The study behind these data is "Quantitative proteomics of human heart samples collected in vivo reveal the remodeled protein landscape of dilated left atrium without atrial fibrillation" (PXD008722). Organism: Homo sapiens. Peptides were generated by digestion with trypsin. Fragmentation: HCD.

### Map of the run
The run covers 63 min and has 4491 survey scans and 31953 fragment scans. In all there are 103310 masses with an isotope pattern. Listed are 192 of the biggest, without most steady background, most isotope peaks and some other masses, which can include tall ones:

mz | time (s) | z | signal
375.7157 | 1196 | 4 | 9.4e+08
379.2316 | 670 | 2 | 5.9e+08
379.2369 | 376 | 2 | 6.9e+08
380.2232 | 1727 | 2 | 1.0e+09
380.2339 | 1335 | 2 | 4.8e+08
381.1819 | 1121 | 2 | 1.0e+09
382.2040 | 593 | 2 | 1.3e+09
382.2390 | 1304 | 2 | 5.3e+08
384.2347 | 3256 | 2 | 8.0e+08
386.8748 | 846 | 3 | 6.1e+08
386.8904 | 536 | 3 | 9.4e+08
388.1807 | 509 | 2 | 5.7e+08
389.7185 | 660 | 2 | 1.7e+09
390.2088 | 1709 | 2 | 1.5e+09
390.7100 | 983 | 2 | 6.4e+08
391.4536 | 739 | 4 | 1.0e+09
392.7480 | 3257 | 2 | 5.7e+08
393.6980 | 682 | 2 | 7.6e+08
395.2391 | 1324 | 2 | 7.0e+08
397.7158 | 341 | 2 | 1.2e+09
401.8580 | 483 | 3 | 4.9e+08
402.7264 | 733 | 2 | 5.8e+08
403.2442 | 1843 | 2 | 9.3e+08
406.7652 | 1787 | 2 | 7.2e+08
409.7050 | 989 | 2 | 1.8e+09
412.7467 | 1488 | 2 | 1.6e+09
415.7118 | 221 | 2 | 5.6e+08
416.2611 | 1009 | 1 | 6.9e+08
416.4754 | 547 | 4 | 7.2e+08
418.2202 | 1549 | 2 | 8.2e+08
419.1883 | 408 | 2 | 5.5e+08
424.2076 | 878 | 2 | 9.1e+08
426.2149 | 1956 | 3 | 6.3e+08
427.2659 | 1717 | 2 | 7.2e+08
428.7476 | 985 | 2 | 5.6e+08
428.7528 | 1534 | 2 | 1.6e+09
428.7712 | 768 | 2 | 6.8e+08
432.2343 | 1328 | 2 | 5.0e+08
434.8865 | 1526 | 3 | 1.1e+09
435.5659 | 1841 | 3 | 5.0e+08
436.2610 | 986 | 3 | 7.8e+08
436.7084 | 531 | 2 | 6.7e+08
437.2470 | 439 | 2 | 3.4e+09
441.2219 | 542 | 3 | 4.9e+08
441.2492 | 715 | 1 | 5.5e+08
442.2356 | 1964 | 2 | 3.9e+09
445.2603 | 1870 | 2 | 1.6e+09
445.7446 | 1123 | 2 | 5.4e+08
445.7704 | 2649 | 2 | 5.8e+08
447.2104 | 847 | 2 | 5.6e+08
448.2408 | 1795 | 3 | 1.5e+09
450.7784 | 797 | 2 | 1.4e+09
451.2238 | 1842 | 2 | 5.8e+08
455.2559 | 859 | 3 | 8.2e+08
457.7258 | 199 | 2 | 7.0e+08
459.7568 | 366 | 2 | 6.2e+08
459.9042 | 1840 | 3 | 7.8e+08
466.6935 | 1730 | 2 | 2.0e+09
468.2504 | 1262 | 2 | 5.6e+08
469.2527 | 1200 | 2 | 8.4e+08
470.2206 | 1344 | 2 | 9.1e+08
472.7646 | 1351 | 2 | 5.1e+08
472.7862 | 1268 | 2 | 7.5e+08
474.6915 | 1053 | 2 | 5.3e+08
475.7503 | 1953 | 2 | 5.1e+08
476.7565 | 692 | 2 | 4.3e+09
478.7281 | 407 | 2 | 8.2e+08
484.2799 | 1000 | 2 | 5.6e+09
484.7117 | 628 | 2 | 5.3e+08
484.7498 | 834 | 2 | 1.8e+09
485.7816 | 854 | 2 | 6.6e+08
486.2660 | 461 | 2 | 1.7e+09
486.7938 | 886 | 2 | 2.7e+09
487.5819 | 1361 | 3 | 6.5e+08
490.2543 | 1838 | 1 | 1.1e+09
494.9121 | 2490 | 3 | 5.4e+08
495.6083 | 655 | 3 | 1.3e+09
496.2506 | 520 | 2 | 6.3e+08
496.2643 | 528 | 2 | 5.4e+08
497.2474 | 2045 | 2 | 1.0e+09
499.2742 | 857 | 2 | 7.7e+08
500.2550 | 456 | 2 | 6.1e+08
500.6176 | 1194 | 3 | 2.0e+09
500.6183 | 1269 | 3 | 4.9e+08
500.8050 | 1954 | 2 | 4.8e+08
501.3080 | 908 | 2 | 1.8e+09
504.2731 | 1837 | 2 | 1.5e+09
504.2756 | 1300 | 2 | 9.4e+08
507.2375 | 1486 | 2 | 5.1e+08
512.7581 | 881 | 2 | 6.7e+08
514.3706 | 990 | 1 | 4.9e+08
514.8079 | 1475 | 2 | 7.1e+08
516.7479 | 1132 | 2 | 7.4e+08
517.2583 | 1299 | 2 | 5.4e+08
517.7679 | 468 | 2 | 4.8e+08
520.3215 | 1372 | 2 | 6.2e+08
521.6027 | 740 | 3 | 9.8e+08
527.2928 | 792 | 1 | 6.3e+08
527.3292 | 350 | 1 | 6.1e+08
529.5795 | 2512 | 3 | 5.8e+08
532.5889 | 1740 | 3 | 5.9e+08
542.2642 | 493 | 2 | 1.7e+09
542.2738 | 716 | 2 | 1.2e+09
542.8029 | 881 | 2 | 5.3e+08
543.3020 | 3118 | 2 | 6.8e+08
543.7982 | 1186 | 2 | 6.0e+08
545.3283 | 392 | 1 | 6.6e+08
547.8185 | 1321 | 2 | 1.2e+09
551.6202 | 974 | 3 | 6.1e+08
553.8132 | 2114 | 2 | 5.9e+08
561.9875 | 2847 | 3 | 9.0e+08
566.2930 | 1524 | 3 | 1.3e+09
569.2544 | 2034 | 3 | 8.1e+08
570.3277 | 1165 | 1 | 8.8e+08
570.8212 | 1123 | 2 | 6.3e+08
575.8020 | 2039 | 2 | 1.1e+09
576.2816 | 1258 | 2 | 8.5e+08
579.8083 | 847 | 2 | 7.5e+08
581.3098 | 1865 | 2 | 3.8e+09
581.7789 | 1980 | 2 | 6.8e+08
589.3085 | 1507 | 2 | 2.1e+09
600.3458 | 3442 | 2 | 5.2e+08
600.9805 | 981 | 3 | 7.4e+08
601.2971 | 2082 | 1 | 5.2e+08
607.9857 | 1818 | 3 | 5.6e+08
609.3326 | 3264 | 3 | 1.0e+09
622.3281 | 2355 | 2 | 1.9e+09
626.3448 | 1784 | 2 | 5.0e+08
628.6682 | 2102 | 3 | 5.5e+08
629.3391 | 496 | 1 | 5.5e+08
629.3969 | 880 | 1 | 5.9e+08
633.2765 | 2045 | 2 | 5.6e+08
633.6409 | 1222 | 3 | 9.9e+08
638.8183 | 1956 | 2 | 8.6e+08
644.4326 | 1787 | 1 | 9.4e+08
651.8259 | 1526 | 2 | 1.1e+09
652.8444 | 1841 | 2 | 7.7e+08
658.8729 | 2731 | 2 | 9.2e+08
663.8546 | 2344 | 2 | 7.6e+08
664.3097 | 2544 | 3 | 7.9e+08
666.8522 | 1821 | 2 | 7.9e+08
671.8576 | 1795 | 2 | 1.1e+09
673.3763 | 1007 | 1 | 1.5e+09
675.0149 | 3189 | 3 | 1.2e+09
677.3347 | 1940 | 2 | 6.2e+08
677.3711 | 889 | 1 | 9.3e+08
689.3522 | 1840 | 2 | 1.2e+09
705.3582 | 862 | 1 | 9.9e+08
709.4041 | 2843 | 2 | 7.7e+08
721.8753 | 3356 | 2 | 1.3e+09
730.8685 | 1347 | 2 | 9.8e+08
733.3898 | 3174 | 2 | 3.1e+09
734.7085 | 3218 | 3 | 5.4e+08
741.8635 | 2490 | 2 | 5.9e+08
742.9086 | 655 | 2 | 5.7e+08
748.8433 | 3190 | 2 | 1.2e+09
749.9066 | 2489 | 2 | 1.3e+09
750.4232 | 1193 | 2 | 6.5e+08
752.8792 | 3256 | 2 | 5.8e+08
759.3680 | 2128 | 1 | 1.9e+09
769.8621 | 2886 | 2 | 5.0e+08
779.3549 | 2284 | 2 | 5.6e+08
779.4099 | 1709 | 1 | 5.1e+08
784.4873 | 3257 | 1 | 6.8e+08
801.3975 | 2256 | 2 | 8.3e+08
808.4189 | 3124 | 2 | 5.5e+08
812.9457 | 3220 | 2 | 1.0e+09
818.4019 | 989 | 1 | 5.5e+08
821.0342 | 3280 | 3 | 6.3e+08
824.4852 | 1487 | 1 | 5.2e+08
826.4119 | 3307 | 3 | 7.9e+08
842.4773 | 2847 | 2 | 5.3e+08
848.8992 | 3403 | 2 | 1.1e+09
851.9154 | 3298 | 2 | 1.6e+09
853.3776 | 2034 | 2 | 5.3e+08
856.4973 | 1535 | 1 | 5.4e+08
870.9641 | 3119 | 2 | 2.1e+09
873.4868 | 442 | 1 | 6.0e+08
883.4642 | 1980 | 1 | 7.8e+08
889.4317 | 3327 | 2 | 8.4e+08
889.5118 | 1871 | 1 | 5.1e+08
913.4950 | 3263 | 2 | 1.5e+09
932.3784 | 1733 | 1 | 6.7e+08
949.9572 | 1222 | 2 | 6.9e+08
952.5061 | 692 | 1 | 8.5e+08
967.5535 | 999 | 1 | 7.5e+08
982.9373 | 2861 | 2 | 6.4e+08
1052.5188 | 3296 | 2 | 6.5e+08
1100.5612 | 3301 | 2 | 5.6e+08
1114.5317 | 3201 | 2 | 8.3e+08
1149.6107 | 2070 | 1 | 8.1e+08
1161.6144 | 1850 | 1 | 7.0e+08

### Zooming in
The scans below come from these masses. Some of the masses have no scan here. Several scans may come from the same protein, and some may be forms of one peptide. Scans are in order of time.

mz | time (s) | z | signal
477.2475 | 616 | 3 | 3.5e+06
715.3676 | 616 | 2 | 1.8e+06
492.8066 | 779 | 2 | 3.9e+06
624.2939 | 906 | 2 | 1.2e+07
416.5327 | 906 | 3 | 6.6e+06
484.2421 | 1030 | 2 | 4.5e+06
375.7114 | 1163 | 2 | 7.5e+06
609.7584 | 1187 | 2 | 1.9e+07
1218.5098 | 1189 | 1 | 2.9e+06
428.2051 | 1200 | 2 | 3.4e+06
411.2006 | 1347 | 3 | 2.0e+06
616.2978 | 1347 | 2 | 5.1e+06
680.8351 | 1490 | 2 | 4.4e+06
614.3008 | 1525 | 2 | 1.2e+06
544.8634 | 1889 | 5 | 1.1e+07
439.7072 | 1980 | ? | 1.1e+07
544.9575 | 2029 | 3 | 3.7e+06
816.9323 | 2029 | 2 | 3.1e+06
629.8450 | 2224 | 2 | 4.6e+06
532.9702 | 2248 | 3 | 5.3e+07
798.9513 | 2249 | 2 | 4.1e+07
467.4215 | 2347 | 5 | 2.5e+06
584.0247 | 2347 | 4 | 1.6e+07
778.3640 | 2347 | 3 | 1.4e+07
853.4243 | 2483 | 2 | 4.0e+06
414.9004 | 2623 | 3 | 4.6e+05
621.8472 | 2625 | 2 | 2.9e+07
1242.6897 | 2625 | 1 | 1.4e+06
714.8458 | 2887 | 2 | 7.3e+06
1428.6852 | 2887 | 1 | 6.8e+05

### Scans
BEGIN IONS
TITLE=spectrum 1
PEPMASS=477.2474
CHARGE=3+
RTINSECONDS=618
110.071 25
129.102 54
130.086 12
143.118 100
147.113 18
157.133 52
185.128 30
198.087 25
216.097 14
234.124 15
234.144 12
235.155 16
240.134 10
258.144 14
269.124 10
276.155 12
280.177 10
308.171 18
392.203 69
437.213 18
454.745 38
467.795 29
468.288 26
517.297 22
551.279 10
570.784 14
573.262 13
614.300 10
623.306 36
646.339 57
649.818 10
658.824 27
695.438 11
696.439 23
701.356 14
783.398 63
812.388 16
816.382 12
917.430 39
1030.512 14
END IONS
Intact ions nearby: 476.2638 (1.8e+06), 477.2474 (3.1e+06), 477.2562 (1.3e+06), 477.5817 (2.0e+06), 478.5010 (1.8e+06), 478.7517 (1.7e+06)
Best match: LAGSALTDKHSDKS, almost certain
What each peak is:
  110.071 immonium H
  157.133 a2
  185.128 b2
  198.087 int AGS-18
  216.097 int AGS
  234.144 y2
  551.279 y10^2
  573.262 y5
  614.300 y12-18^2
  623.306 y12^2
  649.818 y13-18^2
  658.824 y13^2
  701.356 y6
  816.382 y7
  917.430 y8
  1030.512 y9

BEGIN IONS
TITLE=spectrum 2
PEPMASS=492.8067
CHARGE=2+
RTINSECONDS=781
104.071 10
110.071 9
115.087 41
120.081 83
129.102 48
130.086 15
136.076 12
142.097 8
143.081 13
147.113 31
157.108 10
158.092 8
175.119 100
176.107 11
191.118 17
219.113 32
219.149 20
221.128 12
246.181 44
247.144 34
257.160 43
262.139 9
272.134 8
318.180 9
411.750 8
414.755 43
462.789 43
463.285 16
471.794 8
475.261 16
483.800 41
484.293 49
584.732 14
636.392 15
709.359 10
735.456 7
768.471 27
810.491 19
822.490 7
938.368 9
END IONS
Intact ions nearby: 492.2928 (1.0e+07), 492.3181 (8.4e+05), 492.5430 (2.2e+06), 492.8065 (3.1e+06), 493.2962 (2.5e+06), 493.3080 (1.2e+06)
Best match: RDLGVIRR, more likely than not
What each peak is:
  157.108 y1-18
  158.092 y1-17
  175.119 y1
  272.134 b2
  414.755 y7^2
  483.800 p-18^2
  484.293 p-17^2
  636.392 b6-18
  810.491 b7

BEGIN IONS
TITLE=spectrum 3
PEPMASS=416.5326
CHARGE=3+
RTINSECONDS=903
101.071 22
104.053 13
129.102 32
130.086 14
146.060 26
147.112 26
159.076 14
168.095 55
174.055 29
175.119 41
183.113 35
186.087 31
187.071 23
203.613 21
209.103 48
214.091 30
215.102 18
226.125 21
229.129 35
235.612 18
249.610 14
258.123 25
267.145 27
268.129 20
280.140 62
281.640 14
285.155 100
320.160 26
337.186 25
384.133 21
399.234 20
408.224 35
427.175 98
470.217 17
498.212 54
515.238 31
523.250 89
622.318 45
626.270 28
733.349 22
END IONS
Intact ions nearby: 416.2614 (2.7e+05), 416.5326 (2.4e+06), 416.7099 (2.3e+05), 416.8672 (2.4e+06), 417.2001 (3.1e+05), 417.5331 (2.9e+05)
Best match: AHAM[+15.9949]AQVDAW[+3.9949]K, highly likely
What each peak is:
  101.071 immonium Q
  104.053 immonium M
  129.102 y1-18
  130.086 y1-17
  147.112 y1
  159.076 int DA-28
  187.071 int DA
  209.103 b2
  214.091 b4^2
  215.102 int VD
  249.610 b5^2
  280.140 b3
  320.160 y2-17
  337.186 y2
  408.224 y3
  427.175 b4
  470.217 a5
  498.212 b5
  523.250 y4
  622.318 y5
  626.270 b6
  733.349 y6-17

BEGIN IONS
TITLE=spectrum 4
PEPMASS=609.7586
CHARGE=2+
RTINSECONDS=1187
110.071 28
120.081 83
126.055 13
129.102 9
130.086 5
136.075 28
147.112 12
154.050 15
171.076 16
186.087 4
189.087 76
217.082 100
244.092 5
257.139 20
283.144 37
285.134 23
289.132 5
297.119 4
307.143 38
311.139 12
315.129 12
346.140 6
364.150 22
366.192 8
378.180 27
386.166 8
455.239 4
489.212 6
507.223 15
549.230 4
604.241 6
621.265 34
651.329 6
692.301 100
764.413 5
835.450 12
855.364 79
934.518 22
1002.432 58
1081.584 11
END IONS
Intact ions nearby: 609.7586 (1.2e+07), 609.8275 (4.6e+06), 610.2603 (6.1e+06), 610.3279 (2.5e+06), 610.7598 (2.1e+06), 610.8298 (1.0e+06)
Best match: SEFYANEAC[+57.0215]K, almost certain
What each peak is:
  120.081 immonium F
  129.102 y1-18
  130.086 y1-17
  136.075 immonium Y
  147.112 y1
  186.087 int AN
  189.087 a2
  217.082 b2
  244.092 int NE
  289.132 y2-18
  297.119 int ANE-18
  307.143 y2
  311.139 y5^2
  315.129 int ANE
  346.140 b3-18
  364.150 b3
  378.180 y3
  386.166 int ANEA
  489.212 y4-18
  507.223 y4
  604.241 y5-17
  621.265 y5
  692.301 y6
  855.364 y7
  1002.432 y8
Likely interfering peptide: HFVALSTNTTK, charge 2, m/z 609.83; its peaks: b2 285.134, b4 455.239, y6 651.329, y7 764.413, y8 835.450, y9 934.518, y10 1081.584

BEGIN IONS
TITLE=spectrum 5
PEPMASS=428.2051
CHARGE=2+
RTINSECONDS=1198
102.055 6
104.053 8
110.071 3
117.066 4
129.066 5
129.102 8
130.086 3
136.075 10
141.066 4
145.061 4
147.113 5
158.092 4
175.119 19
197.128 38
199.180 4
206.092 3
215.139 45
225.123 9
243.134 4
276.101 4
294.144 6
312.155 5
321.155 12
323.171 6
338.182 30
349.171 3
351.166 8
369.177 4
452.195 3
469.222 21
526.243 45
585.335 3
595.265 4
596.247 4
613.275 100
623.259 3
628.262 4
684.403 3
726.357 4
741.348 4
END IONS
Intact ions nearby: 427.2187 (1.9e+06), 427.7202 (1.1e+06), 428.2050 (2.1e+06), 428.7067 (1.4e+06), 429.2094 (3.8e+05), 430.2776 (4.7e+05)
Best match: ELSGMYR, almost certain
What each peak is:
  102.055 a1
  104.053 immonium M
  117.066 int SG-28
  136.075 immonium Y
  145.061 int SG
  158.092 y1-17
  175.119 y1
  215.139 a2
  225.123 b2-18
  243.134 b2
  276.101 int SGM
  312.155 b3-18
  321.155 y2-17
  338.182 y2
  369.177 b4-18
  452.195 y3-17
  469.222 y3
  526.243 y4
  595.265 y5-18
  596.247 y5-17
  613.275 y5
  726.357 y6

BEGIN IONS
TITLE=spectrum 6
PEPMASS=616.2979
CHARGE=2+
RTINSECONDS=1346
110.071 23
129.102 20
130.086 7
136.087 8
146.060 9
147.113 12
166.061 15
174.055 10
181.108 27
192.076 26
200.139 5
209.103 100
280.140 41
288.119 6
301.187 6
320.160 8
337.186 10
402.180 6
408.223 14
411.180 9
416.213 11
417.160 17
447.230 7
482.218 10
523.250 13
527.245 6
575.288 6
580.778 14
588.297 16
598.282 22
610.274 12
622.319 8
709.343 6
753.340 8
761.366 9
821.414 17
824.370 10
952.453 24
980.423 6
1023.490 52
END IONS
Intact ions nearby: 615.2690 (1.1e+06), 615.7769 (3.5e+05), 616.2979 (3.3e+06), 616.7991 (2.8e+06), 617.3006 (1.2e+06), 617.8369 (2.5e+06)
Relative to scan 3, the neutral mass is about 15.99 Da lighter. Shared peaks include scan 3's b2, b3, y1, y2, y3, y4 and y5. Shifted by that mass: scan 3's b4 to 411.180, b5 to 482.218, b6 to 610.274.
Best match: AHAMAQVDAW[+3.9949]K, highly likely
What each peak is:
  110.071 immonium H
  129.102 y1-18
  130.086 y1-17
  147.113 y1
  181.108 a2
  209.103 b2
  280.140 b3
  320.160 y2-17
  337.186 y2
  402.180 int AMAQ
  408.223 y3
  411.180 b4
  482.218 b5
  523.250 y4
  580.778 y10^2
  610.274 b6
  622.319 y5
  709.343 b7
  821.414 y7
  824.370 b8
  952.453 y8
  1023.490 y9

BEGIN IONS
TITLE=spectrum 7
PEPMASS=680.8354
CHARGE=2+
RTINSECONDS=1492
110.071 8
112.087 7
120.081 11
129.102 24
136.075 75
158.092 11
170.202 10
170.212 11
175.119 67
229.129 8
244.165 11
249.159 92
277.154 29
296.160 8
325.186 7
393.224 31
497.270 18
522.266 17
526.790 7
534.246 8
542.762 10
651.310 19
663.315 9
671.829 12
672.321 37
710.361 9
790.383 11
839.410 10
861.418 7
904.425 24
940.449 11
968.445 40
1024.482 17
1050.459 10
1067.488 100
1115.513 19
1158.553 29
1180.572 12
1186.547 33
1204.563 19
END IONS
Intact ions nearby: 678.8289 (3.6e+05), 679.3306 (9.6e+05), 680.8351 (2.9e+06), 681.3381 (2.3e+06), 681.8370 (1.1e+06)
Best match: YIYNREEFAR, almost certain
What each peak is:
  112.087 immonium R-17
  120.081 immonium F
  136.075 immonium Y
  158.092 y1-17
  175.119 y1
  229.129 y2-17
  249.159 a2
  277.154 b2
  393.224 y3
  522.266 y4
  534.246 y8-17^2
  542.762 y8^2
  651.310 y5
  671.829 p-18^2
  672.321 p-17^2
  710.361 b5
  790.383 y6-17
  839.410 b6
  904.425 y7-17
  940.449 a7
  968.445 b7
  1067.488 y8-17
  1115.513 b8
  1158.553 a9
  1180.572 y9-17
  1186.547 b9

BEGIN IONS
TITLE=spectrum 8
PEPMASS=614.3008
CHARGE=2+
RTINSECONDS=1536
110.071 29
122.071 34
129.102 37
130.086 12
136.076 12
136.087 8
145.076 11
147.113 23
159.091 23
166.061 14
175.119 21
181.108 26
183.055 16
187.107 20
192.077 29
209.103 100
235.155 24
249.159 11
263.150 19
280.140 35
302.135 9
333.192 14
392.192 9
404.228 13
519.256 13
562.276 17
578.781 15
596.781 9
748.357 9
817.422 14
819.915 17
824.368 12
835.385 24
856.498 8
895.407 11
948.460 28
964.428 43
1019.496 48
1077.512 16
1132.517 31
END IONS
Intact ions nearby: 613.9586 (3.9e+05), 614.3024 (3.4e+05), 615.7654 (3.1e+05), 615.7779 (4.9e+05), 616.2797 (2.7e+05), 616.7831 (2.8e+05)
Relative to scan 6, this peptide measures about 3.99 Da lighter. The peaks in common include scan 6's b2, b3, b8 and y1. Moved by the same mass: scan 6's y2 to 333.192, y3 to 404.228, y4 to 519.256, y7 to 817.422, y8 to 948.460.
Best match: AHAMAQVDAWK, almost certain
What each peak is:
  110.071 immonium H
  129.102 y1-18
  130.086 y1-17
  147.113 y1
  159.091 immonium W
  181.108 a2
  209.103 b2
  280.140 b3
  333.192 y2
  404.228 y3
  519.256 y4
  578.781 y10^2
  817.422 y7
  824.368 b8
  895.407 b9
  948.460 y8
  1019.496 y9

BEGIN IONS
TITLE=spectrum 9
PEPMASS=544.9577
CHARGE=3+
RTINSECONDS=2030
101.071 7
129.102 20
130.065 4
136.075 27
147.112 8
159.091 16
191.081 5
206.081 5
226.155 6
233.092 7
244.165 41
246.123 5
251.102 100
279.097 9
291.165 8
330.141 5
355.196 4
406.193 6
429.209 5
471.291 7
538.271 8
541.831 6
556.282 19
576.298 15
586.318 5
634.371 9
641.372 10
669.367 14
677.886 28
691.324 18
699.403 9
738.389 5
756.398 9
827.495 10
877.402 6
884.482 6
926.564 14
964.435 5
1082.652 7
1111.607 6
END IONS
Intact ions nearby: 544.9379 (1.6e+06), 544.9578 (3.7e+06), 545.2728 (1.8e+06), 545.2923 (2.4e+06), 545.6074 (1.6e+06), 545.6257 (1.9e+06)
Best match: DYSGQGVVKLDVQPK, almost certain
What each peak is:
  101.071 immonium Q
  129.102 y1-18
  136.075 immonium Y
  147.112 y1
  226.155 y2-18
  244.165 y2
  251.102 a2
  279.097 b2
  330.141 int SGQG
  355.196 y3-17
  471.291 y4
  541.831 y10^2
  586.318 y5
  634.371 y12^2
  669.367 y13-17^2
  677.886 y13^2
  699.403 y6
  827.495 y7
  926.564 y8
  1082.652 y10
Likely interfering peptide: NRPTSISWDGLDSGK, charge 3, m/z 544.94; its peaks: y3 291.165, y4 406.193, b5 556.282, y6 576.298, y7 691.324, b7 756.398, y8 877.402, y9 964.435

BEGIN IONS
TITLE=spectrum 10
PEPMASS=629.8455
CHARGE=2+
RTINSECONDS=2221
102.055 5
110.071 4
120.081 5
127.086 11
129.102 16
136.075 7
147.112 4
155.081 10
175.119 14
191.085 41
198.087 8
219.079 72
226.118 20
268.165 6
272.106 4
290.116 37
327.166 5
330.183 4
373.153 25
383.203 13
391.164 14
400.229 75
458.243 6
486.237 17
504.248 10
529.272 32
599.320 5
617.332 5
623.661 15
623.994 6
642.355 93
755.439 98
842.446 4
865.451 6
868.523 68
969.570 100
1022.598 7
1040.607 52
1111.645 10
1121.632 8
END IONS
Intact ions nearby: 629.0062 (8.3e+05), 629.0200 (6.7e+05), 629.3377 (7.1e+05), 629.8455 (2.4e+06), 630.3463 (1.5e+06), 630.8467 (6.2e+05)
Best match: M[+15.9949]AATLILEPAGR, almost certain
What each peak is:
  102.055 immonium E
  155.081 b2-64
  175.119 y1
  191.085 a2
  219.079 b2
  226.118 b3-64
  272.106 b3-18
  290.116 b3
  327.166 b4-64
  373.153 b4-18
  383.203 y4-17
  391.164 b4
  400.229 y4
  486.237 b5-18
  504.248 b5
  529.272 y5
  599.320 b6-18
  617.332 b6
  642.355 y6
  755.439 y7
  868.523 y8
  969.570 y9
  1022.598 y10-18
  1040.607 y10
  1111.645 y11

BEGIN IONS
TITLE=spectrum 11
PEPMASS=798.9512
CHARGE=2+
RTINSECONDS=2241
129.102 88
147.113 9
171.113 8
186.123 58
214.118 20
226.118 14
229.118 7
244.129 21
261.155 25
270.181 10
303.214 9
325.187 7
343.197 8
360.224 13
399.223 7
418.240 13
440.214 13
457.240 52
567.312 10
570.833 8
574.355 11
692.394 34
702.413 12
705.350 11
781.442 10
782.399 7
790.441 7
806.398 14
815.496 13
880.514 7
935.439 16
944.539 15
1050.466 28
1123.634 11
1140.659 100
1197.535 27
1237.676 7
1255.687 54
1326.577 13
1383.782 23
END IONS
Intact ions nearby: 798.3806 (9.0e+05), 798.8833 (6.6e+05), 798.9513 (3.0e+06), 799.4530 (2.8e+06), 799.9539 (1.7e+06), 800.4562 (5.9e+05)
Best match: NVKDPVEIQTLVNK, almost certain
What each peak is:
  129.102 y1-18
  147.113 y1
  186.123 a2
  214.118 b2
  229.118 int VE
  244.129 y2-17
  261.155 y2
  325.187 b3-17
  343.197 y3-17
  360.224 y3
  440.214 b4-17
  457.240 b4
  567.312 int PVEIQ
  570.833 y10^2
  574.355 y5
  692.394 y12^2
  702.413 y6
  782.399 b7
  790.441 p-17^2
  815.496 y7
  944.539 y8
  1123.634 y10-17
  1140.659 y10
  1237.676 b11
  1255.687 y11
  1383.782 y12
Likely interfering peptide: LGVEFDETTADDRK, charge 2, m/z 798.38; its peaks: b2 171.113, b3 270.181, y2 303.214, b4 399.223, y3 418.240, y6 705.350, y7 806.398, y8 935.439, y9 1050.466, y10 1197.535, y11 1326.577

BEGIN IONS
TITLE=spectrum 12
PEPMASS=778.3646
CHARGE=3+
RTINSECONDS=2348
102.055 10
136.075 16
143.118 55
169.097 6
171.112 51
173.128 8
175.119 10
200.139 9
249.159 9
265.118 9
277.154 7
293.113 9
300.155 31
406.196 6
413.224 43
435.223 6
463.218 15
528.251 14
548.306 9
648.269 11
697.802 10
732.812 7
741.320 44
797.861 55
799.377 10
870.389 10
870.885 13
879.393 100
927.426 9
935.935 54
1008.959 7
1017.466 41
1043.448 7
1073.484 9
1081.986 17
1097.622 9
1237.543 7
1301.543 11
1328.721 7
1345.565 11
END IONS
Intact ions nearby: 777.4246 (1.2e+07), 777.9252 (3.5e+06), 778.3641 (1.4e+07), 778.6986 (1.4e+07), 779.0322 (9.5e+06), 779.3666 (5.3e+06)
Best match: GLEYLYLSVHDEDRDDHTR, almost certain
What each peak is:
  102.055 immonium E
  136.075 immonium Y
  143.118 a2
  171.112 b2
  175.119 y1
  249.159 int YL-28
  265.118 int EY-28
  277.154 int YL
  293.113 int EY
  300.155 b3
  406.196 int LEY
  413.224 y3
  435.223 a4
  463.218 b4
  528.251 y4
  648.269 y10^2
  697.802 y11^2
  732.812 y12-17^2
  741.320 y12^2
  797.861 y13^2
  799.377 y6
  870.389 y14-18^2
  870.885 y14-17^2
  879.393 y14^2
  927.426 y15-17^2
  935.935 y15^2
  1008.959 y16-17^2
  1017.466 y16^2
  1043.448 y8
  1081.986 y17^2

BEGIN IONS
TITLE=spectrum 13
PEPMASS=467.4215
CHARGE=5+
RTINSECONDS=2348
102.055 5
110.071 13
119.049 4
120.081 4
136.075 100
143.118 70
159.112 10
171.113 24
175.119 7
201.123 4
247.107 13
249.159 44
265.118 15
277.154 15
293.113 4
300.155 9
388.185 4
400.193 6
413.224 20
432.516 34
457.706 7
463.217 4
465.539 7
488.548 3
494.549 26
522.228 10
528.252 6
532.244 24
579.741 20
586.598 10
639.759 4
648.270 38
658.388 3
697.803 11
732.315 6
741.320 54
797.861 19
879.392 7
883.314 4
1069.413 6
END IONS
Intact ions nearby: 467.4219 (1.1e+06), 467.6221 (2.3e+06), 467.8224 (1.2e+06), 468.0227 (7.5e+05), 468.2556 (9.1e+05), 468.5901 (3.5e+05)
Same neutral mass as scan 12, at another charge and at about the same time. Recurring here: scan 12's y1, y3, y4, y10^2, y11^2, y12^2, y13^2 and y14^2.
Best match: GLEYLYLSVHDEDRDDHTR, almost certain
What each peak is:
  102.055 immonium E
  110.071 immonium H
  136.075 immonium Y
  143.118 a2
  171.113 b2
  175.119 y1
  201.123 int LS
  249.159 int YL-28
  265.118 int EY-28
  277.154 int YL
  293.113 int EY
  300.155 b3
  400.193 y6^2
  413.224 y3
  432.516 y10^3
  457.706 y7^2
  463.217 b4
  465.539 y11^3
  494.549 y12^3
  522.228 y8^2
  528.252 y4
  532.244 y13^3
  579.741 y9^2
  586.598 y14^3
  639.759 y10-17^2
  648.270 y10^2
  697.803 y11^2
  732.315 y12-18^2
  741.320 y12^2
  797.861 y13^2
  879.392 y14^2

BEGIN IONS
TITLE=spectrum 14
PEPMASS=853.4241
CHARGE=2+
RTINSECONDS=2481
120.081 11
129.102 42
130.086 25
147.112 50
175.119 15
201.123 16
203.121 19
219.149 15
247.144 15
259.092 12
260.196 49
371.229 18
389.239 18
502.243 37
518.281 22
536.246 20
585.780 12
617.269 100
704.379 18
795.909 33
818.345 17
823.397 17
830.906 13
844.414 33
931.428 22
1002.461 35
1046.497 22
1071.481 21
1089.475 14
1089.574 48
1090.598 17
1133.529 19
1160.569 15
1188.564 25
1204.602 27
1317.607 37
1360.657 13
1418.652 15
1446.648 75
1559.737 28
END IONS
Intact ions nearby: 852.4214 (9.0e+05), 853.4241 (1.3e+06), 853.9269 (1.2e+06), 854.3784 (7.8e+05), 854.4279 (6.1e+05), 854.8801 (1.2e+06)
Best match: DRMVN[+0.9840]SNLASVEELK, almost certain
What each peak is:
  129.102 y1-18
  130.086 y1-17
  147.112 y1
  259.092 int EE
  260.196 y2
  371.229 y3-18
  389.239 y3
  502.243 b4
  518.281 y4
  536.246 b10-18^2
  585.780 b11-18^2
  617.269 b5
  704.379 y6
  795.909 y14^2
  818.345 b7
  844.414 p-18^2
  931.428 b8
  1002.461 b9
  1071.481 b10-18
  1089.574 y10
  1160.569 a11
  1188.564 b11
  1204.602 y11
  1317.607 b12
  1418.652 a13
  1446.648 b13
  1559.737 b14

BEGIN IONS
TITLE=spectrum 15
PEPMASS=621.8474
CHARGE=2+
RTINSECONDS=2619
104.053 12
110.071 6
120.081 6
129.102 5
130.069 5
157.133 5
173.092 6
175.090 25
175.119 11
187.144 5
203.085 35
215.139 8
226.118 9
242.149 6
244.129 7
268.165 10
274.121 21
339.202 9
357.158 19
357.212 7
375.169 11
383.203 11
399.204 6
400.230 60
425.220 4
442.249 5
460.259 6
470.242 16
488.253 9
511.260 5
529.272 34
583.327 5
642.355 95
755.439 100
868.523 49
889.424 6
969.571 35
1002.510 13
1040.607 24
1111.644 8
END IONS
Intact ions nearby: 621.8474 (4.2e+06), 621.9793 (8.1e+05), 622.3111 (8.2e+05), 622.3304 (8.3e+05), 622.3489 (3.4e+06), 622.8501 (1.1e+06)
Against scan 10, this peptide measures about 16.00 Da lighter. Shared peaks include that scan's y4, y5, y6, y7, y8, y9, y10 and y11. Moved by the same mass: scan 10's b2 to 203.085, b3 to 274.121, b4 to 375.169, b5 to 488.253.
Best match: MAATLILEPAGR, almost certain
What each peak is:
  104.053 immonium M
  173.092 int AT
  175.090 a2
  175.119 y1
  187.144 int TL-28
  203.085 b2
  215.139 int TL
  226.118 int PAG
  244.129 int AAT
  274.121 b3
  357.158 b4-18
  357.212 int AATL
  375.169 b4
  383.203 y4-17
  400.230 y4
  460.259 a5
  470.242 b5-18
  488.253 b5
  511.260 y5-18
  529.272 y5
  583.327 b6-18
  642.355 y6
  755.439 y7
  868.523 y8
  969.571 y9
  1040.607 y10
  1111.644 y11

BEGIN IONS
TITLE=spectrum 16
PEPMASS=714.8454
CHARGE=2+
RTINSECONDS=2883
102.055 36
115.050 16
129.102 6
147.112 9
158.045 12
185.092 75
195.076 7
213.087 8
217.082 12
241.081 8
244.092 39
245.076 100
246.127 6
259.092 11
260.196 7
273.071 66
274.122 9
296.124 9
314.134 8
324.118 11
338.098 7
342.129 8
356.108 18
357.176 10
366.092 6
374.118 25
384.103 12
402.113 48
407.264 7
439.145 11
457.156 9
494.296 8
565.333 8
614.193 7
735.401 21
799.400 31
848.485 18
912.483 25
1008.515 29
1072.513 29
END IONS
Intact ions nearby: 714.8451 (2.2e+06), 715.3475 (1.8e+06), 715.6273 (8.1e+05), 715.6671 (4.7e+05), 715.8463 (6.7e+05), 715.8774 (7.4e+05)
Best match: GGELC[+57.0215]LSM[+15.9949]ASFLK, almost certain
What each peak is:
  102.055 immonium E
  115.050 b2
  129.102 y1-18
  147.112 y1
  244.092 b3
  260.196 y2
  357.176 b4
  407.264 y3
  494.296 y4
  565.333 y5
  735.401 y7-64
  799.400 y7
  848.485 y8-64
  912.483 y8
  1008.515 y9-64
  1072.513 y9

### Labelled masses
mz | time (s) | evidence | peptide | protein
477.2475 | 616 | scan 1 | LAGSALTDKHSDKS | ARHGEF12
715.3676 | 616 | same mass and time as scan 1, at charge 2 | LAGSALTDKHSDKS | ARHGEF12
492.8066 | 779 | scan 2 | RDLGVIRR (uncertain) | LYRM4, if the peptide is right
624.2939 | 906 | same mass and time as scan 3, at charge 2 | AHAM[+15.9949]AQVDAW[+3.9949]K | ACOT1 (or a close relative)
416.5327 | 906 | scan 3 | AHAM[+15.9949]AQVDAW[+3.9949]K | ACOT1 (or a close relative)
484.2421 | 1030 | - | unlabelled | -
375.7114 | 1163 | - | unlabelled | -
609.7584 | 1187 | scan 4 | SEFYANEAC[+57.0215]K | ACOT1 (or a close relative)
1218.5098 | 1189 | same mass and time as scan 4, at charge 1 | SEFYANEAC[+57.0215]K | ACOT1 (or a close relative)
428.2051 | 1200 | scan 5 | ELSGMYR | POPDC1
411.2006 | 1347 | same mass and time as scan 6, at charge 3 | AHAMAQVDAW[+3.9949]K | ACOT1 (or a close relative)
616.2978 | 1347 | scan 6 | AHAMAQVDAW[+3.9949]K | ACOT1 (or a close relative)
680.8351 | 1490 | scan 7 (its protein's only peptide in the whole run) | YIYNREEFAR | HLA-DPB1 (rests on one peptide)
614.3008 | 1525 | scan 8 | AHAMAQVDAWK | ACOT1 (or a close relative)
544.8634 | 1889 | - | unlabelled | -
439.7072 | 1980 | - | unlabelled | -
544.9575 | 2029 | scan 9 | DYSGQGVVKLDVQPK | WDR1
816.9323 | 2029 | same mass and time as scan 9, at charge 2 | DYSGQGVVKLDVQPK | WDR1
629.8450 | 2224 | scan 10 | M[+15.9949]AATLILEPAGR | ACOT1 (or a close relative)
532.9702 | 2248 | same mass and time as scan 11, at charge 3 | NVKDPVEIQTLVNK | LYRM4
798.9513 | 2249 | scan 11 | NVKDPVEIQTLVNK | LYRM4
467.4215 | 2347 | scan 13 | GLEYLYLSVHDEDRDDHTR | DYNC1LI2
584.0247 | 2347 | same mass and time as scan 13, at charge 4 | GLEYLYLSVHDEDRDDHTR | DYNC1LI2
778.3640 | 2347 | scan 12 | GLEYLYLSVHDEDRDDHTR | DYNC1LI2
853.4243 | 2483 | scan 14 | DRMVN[+0.9840]SNLASVEELK | PDHA1
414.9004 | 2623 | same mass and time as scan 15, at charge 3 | MAATLILEPAGR | ACOT1 (or a close relative)
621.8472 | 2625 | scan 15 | MAATLILEPAGR | ACOT1 (or a close relative)
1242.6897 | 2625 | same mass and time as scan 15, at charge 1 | MAATLILEPAGR | ACOT1 (or a close relative)
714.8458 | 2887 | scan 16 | GGELC[+57.0215]LSM[+15.9949]ASFLK | ACOT1 (or a close relative)
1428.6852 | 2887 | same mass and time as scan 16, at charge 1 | GGELC[+57.0215]LSM[+15.9949]ASFLK | ACOT1 (or a close relative)

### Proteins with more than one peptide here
- Scans 3, 4, 6, 8, 10, 15 and 16: 4 peptides of Acyl-coenzyme A thioesterase 1 (ACOT1, Q86TX2). These scans cover residues 1-12, 234-246, 331-340 and 390-400 of its 421 residues. Each could also come from a close relative.